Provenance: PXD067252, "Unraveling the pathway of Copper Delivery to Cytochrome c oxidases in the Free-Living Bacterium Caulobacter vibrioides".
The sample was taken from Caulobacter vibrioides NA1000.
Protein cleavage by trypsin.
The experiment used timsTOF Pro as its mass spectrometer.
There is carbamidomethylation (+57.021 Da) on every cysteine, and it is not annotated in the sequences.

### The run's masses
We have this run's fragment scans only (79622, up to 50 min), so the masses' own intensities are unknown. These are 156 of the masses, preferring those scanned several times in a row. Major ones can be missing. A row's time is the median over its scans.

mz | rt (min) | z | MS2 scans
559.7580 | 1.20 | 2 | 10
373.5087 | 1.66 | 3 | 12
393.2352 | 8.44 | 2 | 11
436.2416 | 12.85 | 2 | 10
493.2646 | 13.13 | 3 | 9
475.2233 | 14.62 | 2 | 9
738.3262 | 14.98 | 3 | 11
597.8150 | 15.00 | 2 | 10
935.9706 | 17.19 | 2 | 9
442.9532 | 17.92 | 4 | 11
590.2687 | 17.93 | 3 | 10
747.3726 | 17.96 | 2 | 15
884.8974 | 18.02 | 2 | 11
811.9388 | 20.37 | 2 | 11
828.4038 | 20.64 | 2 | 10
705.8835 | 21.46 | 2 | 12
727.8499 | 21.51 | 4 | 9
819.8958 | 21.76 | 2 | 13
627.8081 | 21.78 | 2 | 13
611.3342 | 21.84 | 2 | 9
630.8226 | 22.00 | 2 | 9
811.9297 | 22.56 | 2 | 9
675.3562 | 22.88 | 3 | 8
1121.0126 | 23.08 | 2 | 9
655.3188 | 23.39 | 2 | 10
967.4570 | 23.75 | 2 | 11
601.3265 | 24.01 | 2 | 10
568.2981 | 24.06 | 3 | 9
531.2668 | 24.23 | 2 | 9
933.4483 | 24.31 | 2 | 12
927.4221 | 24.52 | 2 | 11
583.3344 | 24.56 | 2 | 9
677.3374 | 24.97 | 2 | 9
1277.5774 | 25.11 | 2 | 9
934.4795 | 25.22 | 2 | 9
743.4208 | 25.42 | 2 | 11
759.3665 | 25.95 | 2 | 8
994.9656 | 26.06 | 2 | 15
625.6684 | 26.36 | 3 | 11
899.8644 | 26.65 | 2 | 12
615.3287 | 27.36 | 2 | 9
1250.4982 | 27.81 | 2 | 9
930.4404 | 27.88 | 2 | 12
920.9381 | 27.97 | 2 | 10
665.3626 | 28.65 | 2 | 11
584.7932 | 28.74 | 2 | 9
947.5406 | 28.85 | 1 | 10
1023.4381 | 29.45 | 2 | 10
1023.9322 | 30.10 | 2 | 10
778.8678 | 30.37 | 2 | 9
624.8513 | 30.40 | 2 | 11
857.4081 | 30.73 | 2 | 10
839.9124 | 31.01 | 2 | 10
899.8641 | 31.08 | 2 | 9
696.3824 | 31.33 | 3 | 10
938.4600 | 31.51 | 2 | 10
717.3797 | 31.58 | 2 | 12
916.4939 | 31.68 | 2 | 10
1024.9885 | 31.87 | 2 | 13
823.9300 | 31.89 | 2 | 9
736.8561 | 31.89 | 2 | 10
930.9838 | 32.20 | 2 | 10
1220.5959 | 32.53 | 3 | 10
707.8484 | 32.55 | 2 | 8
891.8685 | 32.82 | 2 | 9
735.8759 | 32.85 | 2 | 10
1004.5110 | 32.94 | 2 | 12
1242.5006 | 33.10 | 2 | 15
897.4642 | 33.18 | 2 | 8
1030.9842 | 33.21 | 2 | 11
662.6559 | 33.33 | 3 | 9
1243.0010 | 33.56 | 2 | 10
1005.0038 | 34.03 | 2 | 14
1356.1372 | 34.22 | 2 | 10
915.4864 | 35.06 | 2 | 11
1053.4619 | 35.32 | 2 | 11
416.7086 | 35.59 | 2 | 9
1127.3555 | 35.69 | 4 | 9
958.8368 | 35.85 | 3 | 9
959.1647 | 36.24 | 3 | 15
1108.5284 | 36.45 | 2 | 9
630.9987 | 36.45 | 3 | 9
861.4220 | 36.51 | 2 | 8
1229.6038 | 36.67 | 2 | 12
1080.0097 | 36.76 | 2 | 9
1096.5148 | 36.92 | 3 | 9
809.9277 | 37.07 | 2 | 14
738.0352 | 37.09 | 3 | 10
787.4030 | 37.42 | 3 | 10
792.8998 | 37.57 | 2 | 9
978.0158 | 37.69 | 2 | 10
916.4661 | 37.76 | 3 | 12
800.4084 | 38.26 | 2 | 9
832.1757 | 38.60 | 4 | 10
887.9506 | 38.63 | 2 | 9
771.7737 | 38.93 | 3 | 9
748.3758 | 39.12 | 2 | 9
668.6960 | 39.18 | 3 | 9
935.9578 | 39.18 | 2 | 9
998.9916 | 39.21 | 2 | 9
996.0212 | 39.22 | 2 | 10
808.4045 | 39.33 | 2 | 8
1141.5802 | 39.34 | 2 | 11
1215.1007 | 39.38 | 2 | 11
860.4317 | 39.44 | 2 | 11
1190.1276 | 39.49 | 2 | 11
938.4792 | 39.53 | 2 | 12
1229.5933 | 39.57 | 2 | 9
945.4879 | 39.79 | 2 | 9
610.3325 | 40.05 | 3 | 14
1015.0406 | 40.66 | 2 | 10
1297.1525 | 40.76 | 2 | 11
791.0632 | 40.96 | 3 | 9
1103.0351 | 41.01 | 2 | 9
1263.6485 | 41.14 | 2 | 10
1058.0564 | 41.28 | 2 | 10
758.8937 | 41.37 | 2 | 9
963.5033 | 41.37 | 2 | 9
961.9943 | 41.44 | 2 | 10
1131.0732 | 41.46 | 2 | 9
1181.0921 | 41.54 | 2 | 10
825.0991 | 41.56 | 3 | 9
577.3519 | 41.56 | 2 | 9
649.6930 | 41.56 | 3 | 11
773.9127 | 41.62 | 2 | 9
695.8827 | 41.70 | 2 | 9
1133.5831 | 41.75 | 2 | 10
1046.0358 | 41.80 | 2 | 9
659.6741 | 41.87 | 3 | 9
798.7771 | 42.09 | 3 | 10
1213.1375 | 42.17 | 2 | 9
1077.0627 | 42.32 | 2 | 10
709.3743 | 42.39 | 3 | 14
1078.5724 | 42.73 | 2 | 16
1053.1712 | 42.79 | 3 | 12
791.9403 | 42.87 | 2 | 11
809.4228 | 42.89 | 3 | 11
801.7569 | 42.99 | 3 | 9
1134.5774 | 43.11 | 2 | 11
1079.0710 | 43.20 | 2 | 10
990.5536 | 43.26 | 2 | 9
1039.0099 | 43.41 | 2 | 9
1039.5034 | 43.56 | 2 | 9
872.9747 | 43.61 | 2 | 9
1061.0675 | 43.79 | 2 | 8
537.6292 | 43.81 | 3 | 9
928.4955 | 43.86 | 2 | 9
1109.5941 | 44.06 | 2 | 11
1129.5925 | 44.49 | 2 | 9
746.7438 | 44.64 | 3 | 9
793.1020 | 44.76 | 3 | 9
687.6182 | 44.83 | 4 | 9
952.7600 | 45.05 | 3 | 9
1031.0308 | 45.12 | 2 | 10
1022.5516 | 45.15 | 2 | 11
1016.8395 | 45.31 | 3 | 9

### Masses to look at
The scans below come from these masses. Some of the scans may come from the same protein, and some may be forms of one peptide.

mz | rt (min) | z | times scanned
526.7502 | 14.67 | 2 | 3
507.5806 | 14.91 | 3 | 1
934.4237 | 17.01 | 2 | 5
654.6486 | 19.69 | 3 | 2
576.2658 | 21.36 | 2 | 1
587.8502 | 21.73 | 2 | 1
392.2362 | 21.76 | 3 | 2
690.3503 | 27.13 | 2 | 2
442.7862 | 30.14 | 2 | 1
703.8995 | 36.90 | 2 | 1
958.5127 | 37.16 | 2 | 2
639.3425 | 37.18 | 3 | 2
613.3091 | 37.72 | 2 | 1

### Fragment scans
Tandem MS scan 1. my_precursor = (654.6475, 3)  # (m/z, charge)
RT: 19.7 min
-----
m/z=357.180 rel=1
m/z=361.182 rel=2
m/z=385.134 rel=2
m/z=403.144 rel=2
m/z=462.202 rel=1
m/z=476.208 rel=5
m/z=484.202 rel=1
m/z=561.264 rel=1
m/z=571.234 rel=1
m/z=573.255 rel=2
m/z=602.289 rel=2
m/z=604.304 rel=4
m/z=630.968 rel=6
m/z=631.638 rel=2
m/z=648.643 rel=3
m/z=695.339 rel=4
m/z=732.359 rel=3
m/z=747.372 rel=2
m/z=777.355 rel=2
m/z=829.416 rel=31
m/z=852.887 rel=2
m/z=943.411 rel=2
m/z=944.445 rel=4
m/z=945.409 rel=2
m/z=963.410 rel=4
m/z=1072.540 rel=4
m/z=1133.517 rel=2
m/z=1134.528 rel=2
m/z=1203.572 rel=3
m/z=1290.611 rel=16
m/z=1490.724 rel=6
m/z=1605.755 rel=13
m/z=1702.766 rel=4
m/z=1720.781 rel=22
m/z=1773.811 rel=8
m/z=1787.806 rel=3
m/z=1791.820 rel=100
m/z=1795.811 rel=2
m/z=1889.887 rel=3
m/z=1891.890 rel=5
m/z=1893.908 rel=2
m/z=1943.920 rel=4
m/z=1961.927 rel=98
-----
Top candidate: AVADDTVSMKDPQKDADR
Assignment confidence: 0.99
Other candidates: -
Protein: Ubiquinol-cytochrome c reductase iron-sulfur subunit (CCNA_00505, A0A0H3C5K1)
Assigned peaks: {"y16": 1791.820, "precursor": 1961.927, "y7": 829.416, "y15": 1720.781, "y11": 1290.611, "y14": 1605.755, "y16-H2O": 1773.811, "y17+++": 630.968, "y13": 1490.724, "y4": 476.208, "y8": 944.445, "y5": 604.304, "y12++": 695.339, "y15-H2O": 1702.766, "y9": 1072.540, "y10": 1203.572, "precursor-H2O+++": 648.643, "b17": 1787.806, "y6": 732.359, "y3": 361.182, "b6": 573.255, "b11 isotope": 1134.528, "internal ADDT": 403.144, "b11": 1133.517, "y10++": 602.289, "internal SMKD": 462.202, "b4": 357.180}

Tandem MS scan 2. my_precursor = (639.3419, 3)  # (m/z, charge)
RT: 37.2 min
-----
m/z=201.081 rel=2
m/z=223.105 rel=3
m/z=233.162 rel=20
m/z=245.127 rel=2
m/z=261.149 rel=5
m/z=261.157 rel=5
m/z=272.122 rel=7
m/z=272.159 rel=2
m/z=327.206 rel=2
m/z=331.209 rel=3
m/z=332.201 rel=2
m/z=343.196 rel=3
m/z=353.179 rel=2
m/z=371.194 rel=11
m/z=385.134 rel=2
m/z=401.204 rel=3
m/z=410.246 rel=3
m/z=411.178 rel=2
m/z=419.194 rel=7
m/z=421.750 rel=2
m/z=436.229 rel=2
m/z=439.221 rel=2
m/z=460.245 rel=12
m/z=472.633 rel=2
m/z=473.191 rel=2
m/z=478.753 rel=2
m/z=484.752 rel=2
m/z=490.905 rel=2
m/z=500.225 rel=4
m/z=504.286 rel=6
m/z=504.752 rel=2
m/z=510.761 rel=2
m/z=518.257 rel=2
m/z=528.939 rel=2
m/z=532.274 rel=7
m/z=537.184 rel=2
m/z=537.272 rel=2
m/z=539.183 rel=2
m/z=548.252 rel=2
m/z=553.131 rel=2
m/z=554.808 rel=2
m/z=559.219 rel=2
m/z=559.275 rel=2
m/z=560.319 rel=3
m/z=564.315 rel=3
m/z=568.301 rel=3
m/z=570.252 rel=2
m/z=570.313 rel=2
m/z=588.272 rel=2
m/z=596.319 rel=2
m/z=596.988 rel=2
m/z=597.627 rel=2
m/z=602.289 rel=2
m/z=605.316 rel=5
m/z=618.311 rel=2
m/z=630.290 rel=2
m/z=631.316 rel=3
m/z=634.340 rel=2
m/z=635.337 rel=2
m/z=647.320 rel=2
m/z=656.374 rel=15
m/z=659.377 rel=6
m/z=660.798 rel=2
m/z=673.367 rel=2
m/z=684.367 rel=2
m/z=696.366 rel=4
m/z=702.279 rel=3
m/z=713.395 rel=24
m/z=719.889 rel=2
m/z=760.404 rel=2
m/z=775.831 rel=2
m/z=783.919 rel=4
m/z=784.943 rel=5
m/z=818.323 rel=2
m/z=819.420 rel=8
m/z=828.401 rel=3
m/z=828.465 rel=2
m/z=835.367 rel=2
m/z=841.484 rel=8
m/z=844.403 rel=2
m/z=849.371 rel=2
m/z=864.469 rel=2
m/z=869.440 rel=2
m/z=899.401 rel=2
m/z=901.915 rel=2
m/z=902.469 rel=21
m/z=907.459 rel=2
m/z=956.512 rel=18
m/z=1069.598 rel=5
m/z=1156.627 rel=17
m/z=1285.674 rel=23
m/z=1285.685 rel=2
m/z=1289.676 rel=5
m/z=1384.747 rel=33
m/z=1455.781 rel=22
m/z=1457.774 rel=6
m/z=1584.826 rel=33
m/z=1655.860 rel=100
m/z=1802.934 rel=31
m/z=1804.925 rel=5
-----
Top candidate: LFAEAVESIDKGPVEGVR
Assignment confidence: 0.99
Other candidates: -
Protein: Phosphonates transport system permease protein phnE (CCNA_00368, A0A0H3C553)
Assigned peaks: {"y16": 1655.860, "y15": 1584.826, "y13": 1384.747, "y17": 1802.934, "y7": 713.395, "y12": 1285.674, "y14": 1455.781, "a2": 233.162, "y9": 956.512, "y11": 1156.627, "y6": 656.374, "y4": 460.245, "internal AEAV": 371.194, "y16-H2O++": 819.420, "y8": 841.484, "internal AEA": 272.122, "internal FAEA": 419.194, "b5": 532.274, "b2": 261.157, "y10": 1069.598, "y15-H2O++": 783.919, "y7-NH3": 696.366, "y3": 331.209, "y12-H2O++": 634.340, "b3": 332.201, "b14-H2O++": 719.889, "y13-NH3++": 684.367, "y9++": 478.753, "y11-NH3++": 570.313}

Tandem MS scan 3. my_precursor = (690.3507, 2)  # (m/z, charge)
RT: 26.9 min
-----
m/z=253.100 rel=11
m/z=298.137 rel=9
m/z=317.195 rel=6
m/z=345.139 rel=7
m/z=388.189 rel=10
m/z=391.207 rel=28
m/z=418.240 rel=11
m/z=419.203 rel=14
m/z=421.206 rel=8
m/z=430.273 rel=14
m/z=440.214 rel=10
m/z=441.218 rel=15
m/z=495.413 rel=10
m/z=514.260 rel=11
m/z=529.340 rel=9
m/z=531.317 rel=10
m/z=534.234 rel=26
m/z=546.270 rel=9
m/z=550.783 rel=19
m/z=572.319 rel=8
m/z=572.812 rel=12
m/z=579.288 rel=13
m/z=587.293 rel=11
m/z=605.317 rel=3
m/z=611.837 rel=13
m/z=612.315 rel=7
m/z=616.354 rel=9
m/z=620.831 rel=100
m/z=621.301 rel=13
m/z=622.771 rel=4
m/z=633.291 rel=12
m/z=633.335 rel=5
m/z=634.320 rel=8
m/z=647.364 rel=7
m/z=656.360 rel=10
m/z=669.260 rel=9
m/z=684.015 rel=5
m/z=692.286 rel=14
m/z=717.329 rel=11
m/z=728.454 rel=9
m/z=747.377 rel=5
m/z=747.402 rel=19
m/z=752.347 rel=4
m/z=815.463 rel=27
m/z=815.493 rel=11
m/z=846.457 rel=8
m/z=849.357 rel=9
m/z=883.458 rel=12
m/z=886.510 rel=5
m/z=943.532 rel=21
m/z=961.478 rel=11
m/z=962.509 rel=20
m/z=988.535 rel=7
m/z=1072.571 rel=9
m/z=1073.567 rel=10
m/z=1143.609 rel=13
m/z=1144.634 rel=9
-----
Top candidate: unknown

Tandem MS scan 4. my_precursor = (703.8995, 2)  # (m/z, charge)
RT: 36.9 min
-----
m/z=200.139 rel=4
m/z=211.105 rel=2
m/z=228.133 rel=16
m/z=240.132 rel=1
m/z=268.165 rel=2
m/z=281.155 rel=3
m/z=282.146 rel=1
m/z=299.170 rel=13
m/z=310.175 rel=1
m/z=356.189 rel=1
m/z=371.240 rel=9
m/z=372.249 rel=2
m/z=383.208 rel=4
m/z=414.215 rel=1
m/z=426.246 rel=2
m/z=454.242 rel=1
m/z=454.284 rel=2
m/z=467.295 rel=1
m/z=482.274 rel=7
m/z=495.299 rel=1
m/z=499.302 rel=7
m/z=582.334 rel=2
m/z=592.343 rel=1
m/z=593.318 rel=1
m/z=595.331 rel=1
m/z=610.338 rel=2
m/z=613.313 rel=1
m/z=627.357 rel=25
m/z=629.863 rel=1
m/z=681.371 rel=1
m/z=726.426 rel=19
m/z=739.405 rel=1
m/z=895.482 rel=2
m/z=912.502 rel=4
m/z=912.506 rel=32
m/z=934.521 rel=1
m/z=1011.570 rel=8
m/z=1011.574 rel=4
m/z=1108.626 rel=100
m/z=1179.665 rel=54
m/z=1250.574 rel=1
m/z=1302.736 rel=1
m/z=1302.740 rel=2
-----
Top candidate: NIAPVWVQQPVR
Assignment confidence: 0.99
Other candidates: -
Protein: Phosphonates transport system permease protein phnE (CCNA_00368, A0A0H3C553)
Assigned peaks: {"y9": 1108.626, "y10": 1179.665, "y7": 912.506, "y5": 627.357, "y6": 726.426, "b2": 228.133, "b3": 299.170, "y3": 371.240, "y4": 499.302, "y4-NH3": 482.274, "a2": 200.139, "y8": 1011.574, "internal PVW": 383.208, "internal PVWVQ": 610.338, "internal APV": 268.165, "y7-NH3": 895.482, "b2-NH3": 211.105, "b3-NH3": 282.146, "b6": 681.371, "internal APVW": 454.242, "internal WVQ": 414.215}

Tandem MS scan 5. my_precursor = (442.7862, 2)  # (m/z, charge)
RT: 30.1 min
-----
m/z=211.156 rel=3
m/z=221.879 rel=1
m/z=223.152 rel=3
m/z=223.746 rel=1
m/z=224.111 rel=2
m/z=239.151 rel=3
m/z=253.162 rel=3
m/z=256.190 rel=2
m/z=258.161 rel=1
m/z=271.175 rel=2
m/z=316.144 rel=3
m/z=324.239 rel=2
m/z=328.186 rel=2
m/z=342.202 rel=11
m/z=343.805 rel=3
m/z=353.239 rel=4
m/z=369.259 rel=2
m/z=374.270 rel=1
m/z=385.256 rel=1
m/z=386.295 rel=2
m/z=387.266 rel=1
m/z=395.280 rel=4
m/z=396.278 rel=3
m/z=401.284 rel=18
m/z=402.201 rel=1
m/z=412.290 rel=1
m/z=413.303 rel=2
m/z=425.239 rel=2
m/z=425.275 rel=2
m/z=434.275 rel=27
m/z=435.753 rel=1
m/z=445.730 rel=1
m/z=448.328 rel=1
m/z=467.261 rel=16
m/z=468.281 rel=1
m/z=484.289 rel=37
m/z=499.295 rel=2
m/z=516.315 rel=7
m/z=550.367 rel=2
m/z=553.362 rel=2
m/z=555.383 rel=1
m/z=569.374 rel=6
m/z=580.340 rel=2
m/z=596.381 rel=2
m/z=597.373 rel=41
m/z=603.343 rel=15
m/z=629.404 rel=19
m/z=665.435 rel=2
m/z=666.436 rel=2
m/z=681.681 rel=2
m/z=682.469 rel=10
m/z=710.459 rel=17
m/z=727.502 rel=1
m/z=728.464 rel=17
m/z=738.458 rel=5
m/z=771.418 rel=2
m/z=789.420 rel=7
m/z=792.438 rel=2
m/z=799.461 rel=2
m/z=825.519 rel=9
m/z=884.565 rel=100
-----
Top candidate: RVLDLIR
Assignment confidence: 0.99
Other candidates: -
Protein: Phosphonates transport system permease protein phnE (CCNA_00368, A0A0H3C553)
Assigned peaks: {"precursor": 884.565, "b5": 597.373, "b4": 484.289, "precursor-NH3++": 434.275, "y5": 629.404, "y3": 401.284, "b6": 710.459, "y6": 728.464, "b4-NH3": 467.261, "internal LDL": 342.202, "y4": 516.315, "a5": 569.374, "b2-NH3": 239.151, "y4-NH3": 499.295, "internal VLD": 328.186, "b3": 369.259, "b5-NH3": 580.340, "y2-NH3": 271.175}

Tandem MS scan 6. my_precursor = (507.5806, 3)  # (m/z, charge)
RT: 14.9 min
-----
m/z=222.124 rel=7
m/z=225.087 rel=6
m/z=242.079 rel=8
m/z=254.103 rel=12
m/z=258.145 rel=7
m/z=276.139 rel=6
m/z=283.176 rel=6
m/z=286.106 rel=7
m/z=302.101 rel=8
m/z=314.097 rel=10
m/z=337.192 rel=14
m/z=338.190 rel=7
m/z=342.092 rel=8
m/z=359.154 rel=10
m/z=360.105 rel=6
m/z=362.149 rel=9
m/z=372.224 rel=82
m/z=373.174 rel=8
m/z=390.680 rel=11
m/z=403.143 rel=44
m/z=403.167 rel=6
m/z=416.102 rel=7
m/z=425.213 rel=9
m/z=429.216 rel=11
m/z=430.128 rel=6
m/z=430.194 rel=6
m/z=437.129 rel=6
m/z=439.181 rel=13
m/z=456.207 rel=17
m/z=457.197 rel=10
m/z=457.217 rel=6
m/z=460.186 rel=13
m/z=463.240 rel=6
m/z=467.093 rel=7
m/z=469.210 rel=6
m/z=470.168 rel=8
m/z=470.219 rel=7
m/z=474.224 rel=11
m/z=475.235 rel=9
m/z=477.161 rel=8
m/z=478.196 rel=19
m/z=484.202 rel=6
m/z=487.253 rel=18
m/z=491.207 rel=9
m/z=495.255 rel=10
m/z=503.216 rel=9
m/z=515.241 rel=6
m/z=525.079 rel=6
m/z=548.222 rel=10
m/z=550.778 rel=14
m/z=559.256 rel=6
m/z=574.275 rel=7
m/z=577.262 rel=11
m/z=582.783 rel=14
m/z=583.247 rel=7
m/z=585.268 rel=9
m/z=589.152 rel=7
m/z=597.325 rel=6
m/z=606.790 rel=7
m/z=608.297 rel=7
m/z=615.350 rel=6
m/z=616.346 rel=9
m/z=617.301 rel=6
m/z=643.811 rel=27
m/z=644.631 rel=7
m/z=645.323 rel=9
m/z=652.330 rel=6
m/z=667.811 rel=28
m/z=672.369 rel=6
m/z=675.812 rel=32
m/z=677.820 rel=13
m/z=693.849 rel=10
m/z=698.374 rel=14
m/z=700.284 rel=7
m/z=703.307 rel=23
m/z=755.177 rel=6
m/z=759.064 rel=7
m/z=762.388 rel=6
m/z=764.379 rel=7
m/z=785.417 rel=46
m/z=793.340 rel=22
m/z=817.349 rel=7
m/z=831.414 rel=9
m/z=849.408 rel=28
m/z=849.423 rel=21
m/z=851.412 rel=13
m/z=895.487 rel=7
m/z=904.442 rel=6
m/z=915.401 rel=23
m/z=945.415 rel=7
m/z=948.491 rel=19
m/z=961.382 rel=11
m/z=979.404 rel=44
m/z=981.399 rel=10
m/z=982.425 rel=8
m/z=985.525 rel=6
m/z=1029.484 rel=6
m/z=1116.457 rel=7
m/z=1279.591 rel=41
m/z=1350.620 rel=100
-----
Against scan 1, this peptide measures about 441.20 Da lighter. Shifted by that mass: that scan's y10 to 762.388 (y6 here), y11 to 849.408 (y7 here), y15 to 1279.591 (y11 here), y16 to 1350.620 (y12 here).
Top candidate: AVADDTVSM[Oxidation]KDPQK
Assignment confidence: 0.99
Other candidates: -
Protein: Ubiquinol-cytochrome c reductase iron-sulfur subunit (CCNA_00505, A0A0H3C5K1)
Assigned peaks: {"y12": 1350.620, "y3": 372.224, "y7-CH4SO": 785.417, "y11": 1279.591, "y12++": 675.812, "y7": 849.408, "internal SM[Oxidation]KD": 478.196, "y8": 948.491, "y4": 487.253, "y10++": 582.783, "y7++": 425.213, "y7-H2O": 831.414, "internal ADD": 302.101, "y2-NH3": 258.145, "y4-NH3": 470.219, "y10-NH3++": 574.275, "y6": 762.388, "y5": 615.350}

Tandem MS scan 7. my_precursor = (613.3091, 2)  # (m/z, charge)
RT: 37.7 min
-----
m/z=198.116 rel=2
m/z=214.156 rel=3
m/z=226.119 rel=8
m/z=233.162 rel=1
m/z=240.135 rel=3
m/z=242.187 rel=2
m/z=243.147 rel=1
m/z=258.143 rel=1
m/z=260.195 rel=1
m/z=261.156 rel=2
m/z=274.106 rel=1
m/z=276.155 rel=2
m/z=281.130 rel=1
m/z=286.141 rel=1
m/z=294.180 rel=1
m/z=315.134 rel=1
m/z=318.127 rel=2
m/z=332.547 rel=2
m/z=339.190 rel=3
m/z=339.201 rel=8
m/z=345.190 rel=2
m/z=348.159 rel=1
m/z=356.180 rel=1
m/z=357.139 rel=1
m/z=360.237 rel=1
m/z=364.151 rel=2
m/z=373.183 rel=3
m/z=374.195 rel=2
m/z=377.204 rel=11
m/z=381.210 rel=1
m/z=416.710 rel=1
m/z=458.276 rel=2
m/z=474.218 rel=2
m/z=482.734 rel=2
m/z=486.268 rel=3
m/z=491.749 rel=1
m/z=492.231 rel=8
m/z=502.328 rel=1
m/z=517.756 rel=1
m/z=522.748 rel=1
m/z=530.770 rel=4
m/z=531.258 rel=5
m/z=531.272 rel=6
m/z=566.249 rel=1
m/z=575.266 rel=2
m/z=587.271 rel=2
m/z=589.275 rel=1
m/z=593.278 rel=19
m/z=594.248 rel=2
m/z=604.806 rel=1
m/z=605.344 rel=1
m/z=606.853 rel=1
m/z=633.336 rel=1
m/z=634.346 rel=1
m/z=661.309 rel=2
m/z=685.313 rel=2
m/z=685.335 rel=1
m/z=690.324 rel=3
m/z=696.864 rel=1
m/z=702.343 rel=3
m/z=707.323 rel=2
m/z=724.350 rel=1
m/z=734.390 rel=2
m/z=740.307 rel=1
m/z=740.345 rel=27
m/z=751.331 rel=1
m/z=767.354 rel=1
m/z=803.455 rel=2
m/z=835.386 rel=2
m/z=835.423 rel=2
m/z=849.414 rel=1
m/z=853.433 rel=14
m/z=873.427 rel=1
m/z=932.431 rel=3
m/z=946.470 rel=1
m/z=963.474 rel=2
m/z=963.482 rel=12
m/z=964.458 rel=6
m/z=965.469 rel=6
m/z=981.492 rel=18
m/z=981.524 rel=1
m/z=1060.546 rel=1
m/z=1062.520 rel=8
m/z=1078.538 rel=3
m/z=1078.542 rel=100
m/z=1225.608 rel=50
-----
Top candidate: FPQLFTDTEK
Assignment confidence: 0.99
Other candidates: -
Protein: Phosphonates transport system permease protein phnE (CCNA_00368, A0A0H3C553)
Assigned peaks: {"y9": 1078.542, "precursor": 1225.608, "y6": 740.345, "y5": 593.278, "y8": 981.492, "y7": 853.433, "y8-H2O": 963.482, "y3": 377.204, "internal PQL": 339.201, "internal PQ": 226.119, "y4": 492.231, "y8-NH3 isotope": 965.469, "y8-NH3": 964.458, "y9-NH3++": 531.258, "y9-H2O++": 530.770, "b4": 486.268, "b3": 373.183, "internal PQLFTD": 702.343, "a3": 345.190, "y7-H2O": 835.423, "y8-NH3++": 482.734, "y5-H2O": 575.266, "a4": 458.276, "internal TDT": 318.127, "b6": 734.390, "y4-H2O": 474.218, "internal FTD": 364.151, "y2": 276.155, "y2-H2O": 258.143, "b7": 849.414, "b5": 633.336, "a5": 605.344}

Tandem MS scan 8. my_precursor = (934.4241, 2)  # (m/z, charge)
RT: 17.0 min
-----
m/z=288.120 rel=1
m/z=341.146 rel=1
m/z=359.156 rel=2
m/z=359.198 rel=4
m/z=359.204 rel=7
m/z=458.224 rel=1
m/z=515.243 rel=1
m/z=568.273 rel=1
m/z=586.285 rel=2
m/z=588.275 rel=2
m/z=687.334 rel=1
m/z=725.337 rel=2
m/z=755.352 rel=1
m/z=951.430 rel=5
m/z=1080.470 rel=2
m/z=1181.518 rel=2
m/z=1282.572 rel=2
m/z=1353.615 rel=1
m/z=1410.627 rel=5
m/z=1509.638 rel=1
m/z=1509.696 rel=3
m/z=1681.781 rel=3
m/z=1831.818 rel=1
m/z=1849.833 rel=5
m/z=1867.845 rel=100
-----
Top candidate: ADTAVGATTEPEHGGDPSR
Assignment confidence: 0.99
Other candidates: -
Protein: Ubiquinol-cytochrome c reductase iron-sulfur subunit (CCNA_00505, A0A0H3C5K1)
Assigned peaks: {"precursor": 1867.845, "y3": 359.204, "y14": 1410.627, "y9": 951.430, "y17": 1681.781, "y15": 1509.696, "b7": 586.285, "y12": 1282.572, "y6": 588.275, "b4": 359.156, "y7": 725.337, "y10": 1080.470, "y11": 1181.518, "b16": 1509.638, "y15++": 755.352, "b6": 515.243, "b5": 458.224, "b4-H2O": 341.146, "b8": 687.334, "y13": 1353.615, "b7-H2O": 568.273, "b3": 288.120}

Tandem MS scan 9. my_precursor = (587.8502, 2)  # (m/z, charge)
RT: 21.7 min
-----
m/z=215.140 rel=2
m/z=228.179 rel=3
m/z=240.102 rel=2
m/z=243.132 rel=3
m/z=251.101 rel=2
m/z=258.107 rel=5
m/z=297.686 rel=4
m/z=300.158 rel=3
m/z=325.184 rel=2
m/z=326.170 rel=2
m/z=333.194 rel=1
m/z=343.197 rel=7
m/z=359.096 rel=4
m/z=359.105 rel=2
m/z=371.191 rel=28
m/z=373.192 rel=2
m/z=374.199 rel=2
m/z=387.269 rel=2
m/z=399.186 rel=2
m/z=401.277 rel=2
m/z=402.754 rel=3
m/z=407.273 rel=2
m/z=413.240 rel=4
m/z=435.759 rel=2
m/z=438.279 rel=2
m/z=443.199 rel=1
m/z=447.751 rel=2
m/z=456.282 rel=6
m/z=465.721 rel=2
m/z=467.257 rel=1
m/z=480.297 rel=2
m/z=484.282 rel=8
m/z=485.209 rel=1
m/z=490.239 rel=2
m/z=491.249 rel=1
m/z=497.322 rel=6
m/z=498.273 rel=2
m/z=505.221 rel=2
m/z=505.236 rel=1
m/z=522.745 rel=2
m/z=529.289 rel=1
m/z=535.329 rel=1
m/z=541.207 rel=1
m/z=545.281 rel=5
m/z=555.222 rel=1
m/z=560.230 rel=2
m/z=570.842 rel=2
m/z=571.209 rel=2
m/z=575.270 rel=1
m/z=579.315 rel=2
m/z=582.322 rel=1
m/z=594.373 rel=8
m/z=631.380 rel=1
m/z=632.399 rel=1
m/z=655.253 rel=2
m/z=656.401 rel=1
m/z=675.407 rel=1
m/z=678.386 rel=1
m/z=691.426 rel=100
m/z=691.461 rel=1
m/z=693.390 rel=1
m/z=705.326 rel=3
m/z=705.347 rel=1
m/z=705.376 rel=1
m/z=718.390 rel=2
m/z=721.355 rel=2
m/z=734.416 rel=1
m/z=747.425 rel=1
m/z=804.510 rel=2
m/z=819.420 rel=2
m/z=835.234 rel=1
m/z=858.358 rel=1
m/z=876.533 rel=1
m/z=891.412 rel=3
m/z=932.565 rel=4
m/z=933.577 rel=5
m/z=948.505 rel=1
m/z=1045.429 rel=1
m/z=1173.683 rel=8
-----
Top candidate: IEGAIPPPPKR
Assignment confidence: 0.99
Other candidates: -
Protein: Phosphonates transport system permease protein phnE (CCNA_00368, A0A0H3C553)
Assigned peaks: {"y6": 691.426, "b4": 371.191, "y5": 594.373, "b5": 484.282, "a4": 343.197, "y4": 497.322, "a5": 456.282, "internal EGA": 258.107, "y9": 932.565, "y5++": 297.686, "b3": 300.158, "y7++": 402.754, "b2": 243.132, "y8++": 438.279, "y4-NH3": 480.297, "y7": 804.510, "a2": 215.140, "b7": 678.386}

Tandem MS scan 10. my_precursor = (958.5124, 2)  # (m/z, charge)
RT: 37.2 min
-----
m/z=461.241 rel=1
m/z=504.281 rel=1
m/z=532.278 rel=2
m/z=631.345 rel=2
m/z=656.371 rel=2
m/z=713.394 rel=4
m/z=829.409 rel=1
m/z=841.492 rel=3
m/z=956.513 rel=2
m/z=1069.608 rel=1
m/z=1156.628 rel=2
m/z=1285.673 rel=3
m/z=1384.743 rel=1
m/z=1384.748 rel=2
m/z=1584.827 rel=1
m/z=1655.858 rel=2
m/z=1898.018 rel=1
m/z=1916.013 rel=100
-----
Same neutral mass as scan 2, in a different charge state and at about the same time. Shared peaks include scan 2's y8, y9, y10, y11, y12, y13, y15 and y16.
Top candidate: LFAEAVESIDKGPVEGVR
Assignment confidence: 0.99
Other candidates: -
Protein: Phosphonates transport system permease protein phnE (CCNA_00368, A0A0H3C553)
Assigned peaks: {"precursor": 1916.013, "y7": 713.394, "y12": 1285.673, "y8": 841.492, "y16": 1655.858, "b5": 532.278, "y9": 956.513, "y11": 1156.628, "b6": 631.345, "y6": 656.371, "b4": 461.241, "y10": 1069.608, "a5": 504.281, "y15": 1584.827, "y13": 1384.743, "b8-H2O": 829.409}

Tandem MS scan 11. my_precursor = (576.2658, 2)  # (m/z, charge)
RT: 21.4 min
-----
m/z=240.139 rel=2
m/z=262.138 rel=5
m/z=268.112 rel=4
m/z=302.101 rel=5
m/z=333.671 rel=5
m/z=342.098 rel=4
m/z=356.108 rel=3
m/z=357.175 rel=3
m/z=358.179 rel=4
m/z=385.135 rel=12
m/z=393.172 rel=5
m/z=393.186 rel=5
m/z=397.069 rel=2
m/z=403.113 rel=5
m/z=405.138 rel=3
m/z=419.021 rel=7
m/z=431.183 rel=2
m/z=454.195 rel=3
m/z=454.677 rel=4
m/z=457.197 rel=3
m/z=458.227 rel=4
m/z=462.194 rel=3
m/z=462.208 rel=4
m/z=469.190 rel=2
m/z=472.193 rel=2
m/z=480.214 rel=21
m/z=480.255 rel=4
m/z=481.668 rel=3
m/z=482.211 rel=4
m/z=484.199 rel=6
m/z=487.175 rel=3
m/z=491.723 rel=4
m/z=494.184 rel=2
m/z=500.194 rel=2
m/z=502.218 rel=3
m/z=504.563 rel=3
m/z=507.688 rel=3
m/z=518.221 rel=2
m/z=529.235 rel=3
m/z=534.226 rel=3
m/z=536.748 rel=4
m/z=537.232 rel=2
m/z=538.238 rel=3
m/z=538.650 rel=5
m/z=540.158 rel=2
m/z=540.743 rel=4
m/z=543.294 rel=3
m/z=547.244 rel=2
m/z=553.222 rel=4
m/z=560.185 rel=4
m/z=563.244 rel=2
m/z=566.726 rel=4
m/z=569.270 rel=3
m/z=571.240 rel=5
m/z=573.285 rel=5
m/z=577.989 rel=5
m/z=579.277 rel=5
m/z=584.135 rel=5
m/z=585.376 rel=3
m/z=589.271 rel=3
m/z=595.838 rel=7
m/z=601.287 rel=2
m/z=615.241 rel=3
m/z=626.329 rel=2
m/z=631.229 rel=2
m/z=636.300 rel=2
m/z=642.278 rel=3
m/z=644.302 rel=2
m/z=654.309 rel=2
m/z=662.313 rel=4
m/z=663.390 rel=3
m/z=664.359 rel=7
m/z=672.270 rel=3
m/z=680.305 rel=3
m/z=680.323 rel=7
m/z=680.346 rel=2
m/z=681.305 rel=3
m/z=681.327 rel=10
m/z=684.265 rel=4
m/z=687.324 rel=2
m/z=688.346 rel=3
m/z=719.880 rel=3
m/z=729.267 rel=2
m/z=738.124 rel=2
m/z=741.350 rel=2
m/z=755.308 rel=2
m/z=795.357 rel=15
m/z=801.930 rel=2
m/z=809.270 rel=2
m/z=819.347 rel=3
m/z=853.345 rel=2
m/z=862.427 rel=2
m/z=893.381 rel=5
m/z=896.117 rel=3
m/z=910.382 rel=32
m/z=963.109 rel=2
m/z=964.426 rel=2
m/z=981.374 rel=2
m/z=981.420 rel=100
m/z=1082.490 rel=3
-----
Relative to scan 1, the neutral mass is about 810.40 Da lighter. Shared peaks include scan 1's b4. Moved by the same mass: scan 1's y9 to 262.138 (y2 here), y11 to 480.214 (y4 here), y13 to 680.323 (y6 here), y14 to 795.357 (y7 here), y15 to 910.382 (y8 here).
Top candidate: AVADDTVSMKD
Assignment confidence: 0.99
Other candidates: -
Protein: Ubiquinol-cytochrome c reductase iron-sulfur subunit (CCNA_00505, A0A0H3C5K1)
Assigned peaks: {"y9": 981.420, "y8": 910.382, "y4": 480.214, "y7": 795.357, "y6": 680.323, "y3": 393.186, "y5": 579.277, "y2": 262.138, "y6-H2O": 662.313, "y9-H2O++": 482.211, "y10++": 540.743, "y4-H2O": 462.208, "b5-H2O": 454.195, "b4": 357.175, "b7-H2O": 654.309, "b8-H2O": 741.350}

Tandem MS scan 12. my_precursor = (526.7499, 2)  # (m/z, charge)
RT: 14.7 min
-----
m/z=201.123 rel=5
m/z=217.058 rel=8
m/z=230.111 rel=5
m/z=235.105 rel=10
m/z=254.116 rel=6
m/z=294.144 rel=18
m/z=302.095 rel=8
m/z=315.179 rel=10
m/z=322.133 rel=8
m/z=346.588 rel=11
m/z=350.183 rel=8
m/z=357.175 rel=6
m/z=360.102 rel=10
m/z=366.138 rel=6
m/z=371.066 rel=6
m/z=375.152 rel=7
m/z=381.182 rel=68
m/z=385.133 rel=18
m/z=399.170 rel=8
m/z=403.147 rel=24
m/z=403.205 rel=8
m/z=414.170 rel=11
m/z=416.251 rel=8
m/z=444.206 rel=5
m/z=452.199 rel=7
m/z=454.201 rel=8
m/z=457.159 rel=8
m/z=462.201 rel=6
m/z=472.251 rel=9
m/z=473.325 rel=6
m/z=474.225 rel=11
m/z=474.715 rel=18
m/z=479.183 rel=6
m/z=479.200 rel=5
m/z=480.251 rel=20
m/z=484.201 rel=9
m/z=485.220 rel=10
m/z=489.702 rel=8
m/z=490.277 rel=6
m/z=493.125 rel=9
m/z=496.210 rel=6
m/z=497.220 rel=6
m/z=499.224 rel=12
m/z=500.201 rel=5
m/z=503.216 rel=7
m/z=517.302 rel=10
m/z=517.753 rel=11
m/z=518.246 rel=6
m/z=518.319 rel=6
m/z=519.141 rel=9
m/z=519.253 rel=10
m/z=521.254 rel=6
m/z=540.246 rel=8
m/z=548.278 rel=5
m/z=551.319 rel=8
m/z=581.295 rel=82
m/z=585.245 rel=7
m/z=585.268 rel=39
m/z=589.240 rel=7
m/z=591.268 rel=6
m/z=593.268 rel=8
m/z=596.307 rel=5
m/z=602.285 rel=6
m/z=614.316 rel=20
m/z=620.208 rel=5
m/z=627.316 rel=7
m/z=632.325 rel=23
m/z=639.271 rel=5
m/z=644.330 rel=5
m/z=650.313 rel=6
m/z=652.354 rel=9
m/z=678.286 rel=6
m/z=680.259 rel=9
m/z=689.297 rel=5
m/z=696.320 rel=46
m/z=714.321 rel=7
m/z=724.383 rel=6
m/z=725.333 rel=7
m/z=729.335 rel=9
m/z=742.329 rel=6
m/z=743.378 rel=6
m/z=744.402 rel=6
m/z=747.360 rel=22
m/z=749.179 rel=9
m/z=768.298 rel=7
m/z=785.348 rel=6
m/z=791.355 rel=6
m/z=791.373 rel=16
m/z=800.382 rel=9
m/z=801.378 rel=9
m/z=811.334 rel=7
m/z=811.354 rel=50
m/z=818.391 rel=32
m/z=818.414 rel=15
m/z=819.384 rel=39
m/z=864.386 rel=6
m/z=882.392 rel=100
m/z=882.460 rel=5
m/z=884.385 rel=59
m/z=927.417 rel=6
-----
Relative to scan 6, the neutral mass is about 468.23 Da lighter. Shifted by that mass: scan 6's y6 to 294.144 (y2 here), y7 to 381.182 (y3 here), y8 to 480.251 (y4 here), y11 to 811.354 (y7 here), y12 to 882.392 (y8 here).
Top candidate: AVADDTVSM[Oxidation]K
Assignment confidence: 0.99
Other candidates: -
Protein: Ubiquinol-cytochrome c reductase iron-sulfur subunit (CCNA_00505, A0A0H3C5K1)
Assigned peaks: {"y8": 882.392, "y5": 581.295, "y3": 381.182, "y7": 811.354, "y6": 696.320, "y8-CH4SO": 818.391, "internal ADDT": 403.147, "y6-CH4SO": 632.325, "y4": 480.251, "y2": 294.144, "precursor-H2O++": 517.753, "y5-CH4SO": 517.302, "b5-H2O": 454.201, "y4-CH4SO": 416.251, "b4": 357.175, "precursor-NH3++": 518.246, "y8-H2O": 864.386}

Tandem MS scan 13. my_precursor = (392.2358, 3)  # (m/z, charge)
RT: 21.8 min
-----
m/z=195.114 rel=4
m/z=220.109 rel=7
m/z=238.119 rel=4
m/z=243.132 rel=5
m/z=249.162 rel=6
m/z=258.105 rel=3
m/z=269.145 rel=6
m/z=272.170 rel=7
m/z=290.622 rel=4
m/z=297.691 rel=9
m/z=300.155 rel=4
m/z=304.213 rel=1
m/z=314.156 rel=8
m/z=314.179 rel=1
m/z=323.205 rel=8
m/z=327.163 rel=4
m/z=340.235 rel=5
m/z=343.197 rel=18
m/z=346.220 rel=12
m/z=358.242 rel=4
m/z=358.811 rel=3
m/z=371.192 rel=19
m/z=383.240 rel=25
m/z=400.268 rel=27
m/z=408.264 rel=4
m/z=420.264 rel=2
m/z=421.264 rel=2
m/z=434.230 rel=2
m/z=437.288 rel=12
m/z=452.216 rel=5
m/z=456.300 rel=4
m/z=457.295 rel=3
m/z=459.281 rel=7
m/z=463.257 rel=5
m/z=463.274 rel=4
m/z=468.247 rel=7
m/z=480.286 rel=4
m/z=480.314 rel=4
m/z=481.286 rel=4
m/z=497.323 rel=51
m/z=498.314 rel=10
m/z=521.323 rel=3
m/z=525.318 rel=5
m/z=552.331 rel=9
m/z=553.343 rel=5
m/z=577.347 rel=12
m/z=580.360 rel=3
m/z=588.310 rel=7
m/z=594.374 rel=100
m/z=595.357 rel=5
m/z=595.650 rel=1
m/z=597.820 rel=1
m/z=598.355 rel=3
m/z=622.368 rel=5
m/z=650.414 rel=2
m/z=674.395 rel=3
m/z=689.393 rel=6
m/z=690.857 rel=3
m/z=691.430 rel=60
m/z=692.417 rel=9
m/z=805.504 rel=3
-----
Same neutral mass as scan 9, at another charge and at about the same time. Recurring here: scan 9's b2, b3, b4, y4, y5, y5++ and y6.
Top candidate: IEGAIPPPPKR
Assignment confidence: 0.99
Other candidates: -
Protein: Phosphonates transport system permease protein phnE (CCNA_00368, A0A0H3C553)
Assigned peaks: {"y5": 594.374, "y6": 691.430, "y4": 497.323, "y3": 400.268, "y3-NH3": 383.240, "b4": 371.192, "a4": 343.197, "y6++": 346.220, "y5-NH3": 577.347, "y5++": 297.691, "y4++": 249.162, "b2": 243.132, "y4-NH3": 480.286, "b3": 300.155, "internal PP": 195.114, "y6-NH3": 674.395, "internal PPPK": 420.264}

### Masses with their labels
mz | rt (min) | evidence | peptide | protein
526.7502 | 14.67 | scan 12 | AVADDTVSM[Oxidation]K | Ubiquinol-cytochrome c reductase iron-sulfur subunit (A0A0H3C5K1)
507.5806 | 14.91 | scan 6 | AVADDTVSM[Oxidation]KDPQK | Ubiquinol-cytochrome c reductase iron-sulfur subunit (A0A0H3C5K1)
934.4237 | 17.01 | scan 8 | ADTAVGATTEPEHGGDPSR | Ubiquinol-cytochrome c reductase iron-sulfur subunit (A0A0H3C5K1)
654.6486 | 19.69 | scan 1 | AVADDTVSMKDPQKDADR | Ubiquinol-cytochrome c reductase iron-sulfur subunit (A0A0H3C5K1)
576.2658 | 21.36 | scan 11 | AVADDTVSMKD | Ubiquinol-cytochrome c reductase iron-sulfur subunit (A0A0H3C5K1)
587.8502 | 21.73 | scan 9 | IEGAIPPPPKR | Phosphonates transport system permease protein phnE (A0A0H3C553)
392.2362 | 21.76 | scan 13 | IEGAIPPPPKR | Phosphonates transport system permease protein phnE (A0A0H3C553)
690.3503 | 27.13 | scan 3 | unknown | -
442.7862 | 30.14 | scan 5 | RVLDLIR | Phosphonates transport system permease protein phnE (A0A0H3C553)
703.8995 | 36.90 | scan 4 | NIAPVWVQQPVR | Phosphonates transport system permease protein phnE (A0A0H3C553)
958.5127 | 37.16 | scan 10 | LFAEAVESIDKGPVEGVR | Phosphonates transport system permease protein phnE (A0A0H3C553)
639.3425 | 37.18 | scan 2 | LFAEAVESIDKGPVEGVR | Phosphonates transport system permease protein phnE (A0A0H3C553)
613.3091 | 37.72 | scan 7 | FPQLFTDTEK | Phosphonates transport system permease protein phnE (A0A0H3C553)

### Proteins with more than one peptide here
- Scans 1, 6, 8, 11 and 12: 5 peptides of Ubiquinol-cytochrome c reductase iron-sulfur subunit (CCNA_00505, A0A0H3C5K1). These scans cover residues 2-20 and 94-111 of its 183 residues.
- Scans 2, 4, 5, 7, 9, 10 and 13: 5 peptides of Phosphonates transport system permease protein phnE (CCNA_00368, A0A0H3C553). These scans cover residues 8-18, 49-58, 116-134 and 171-188 of its 278 residues.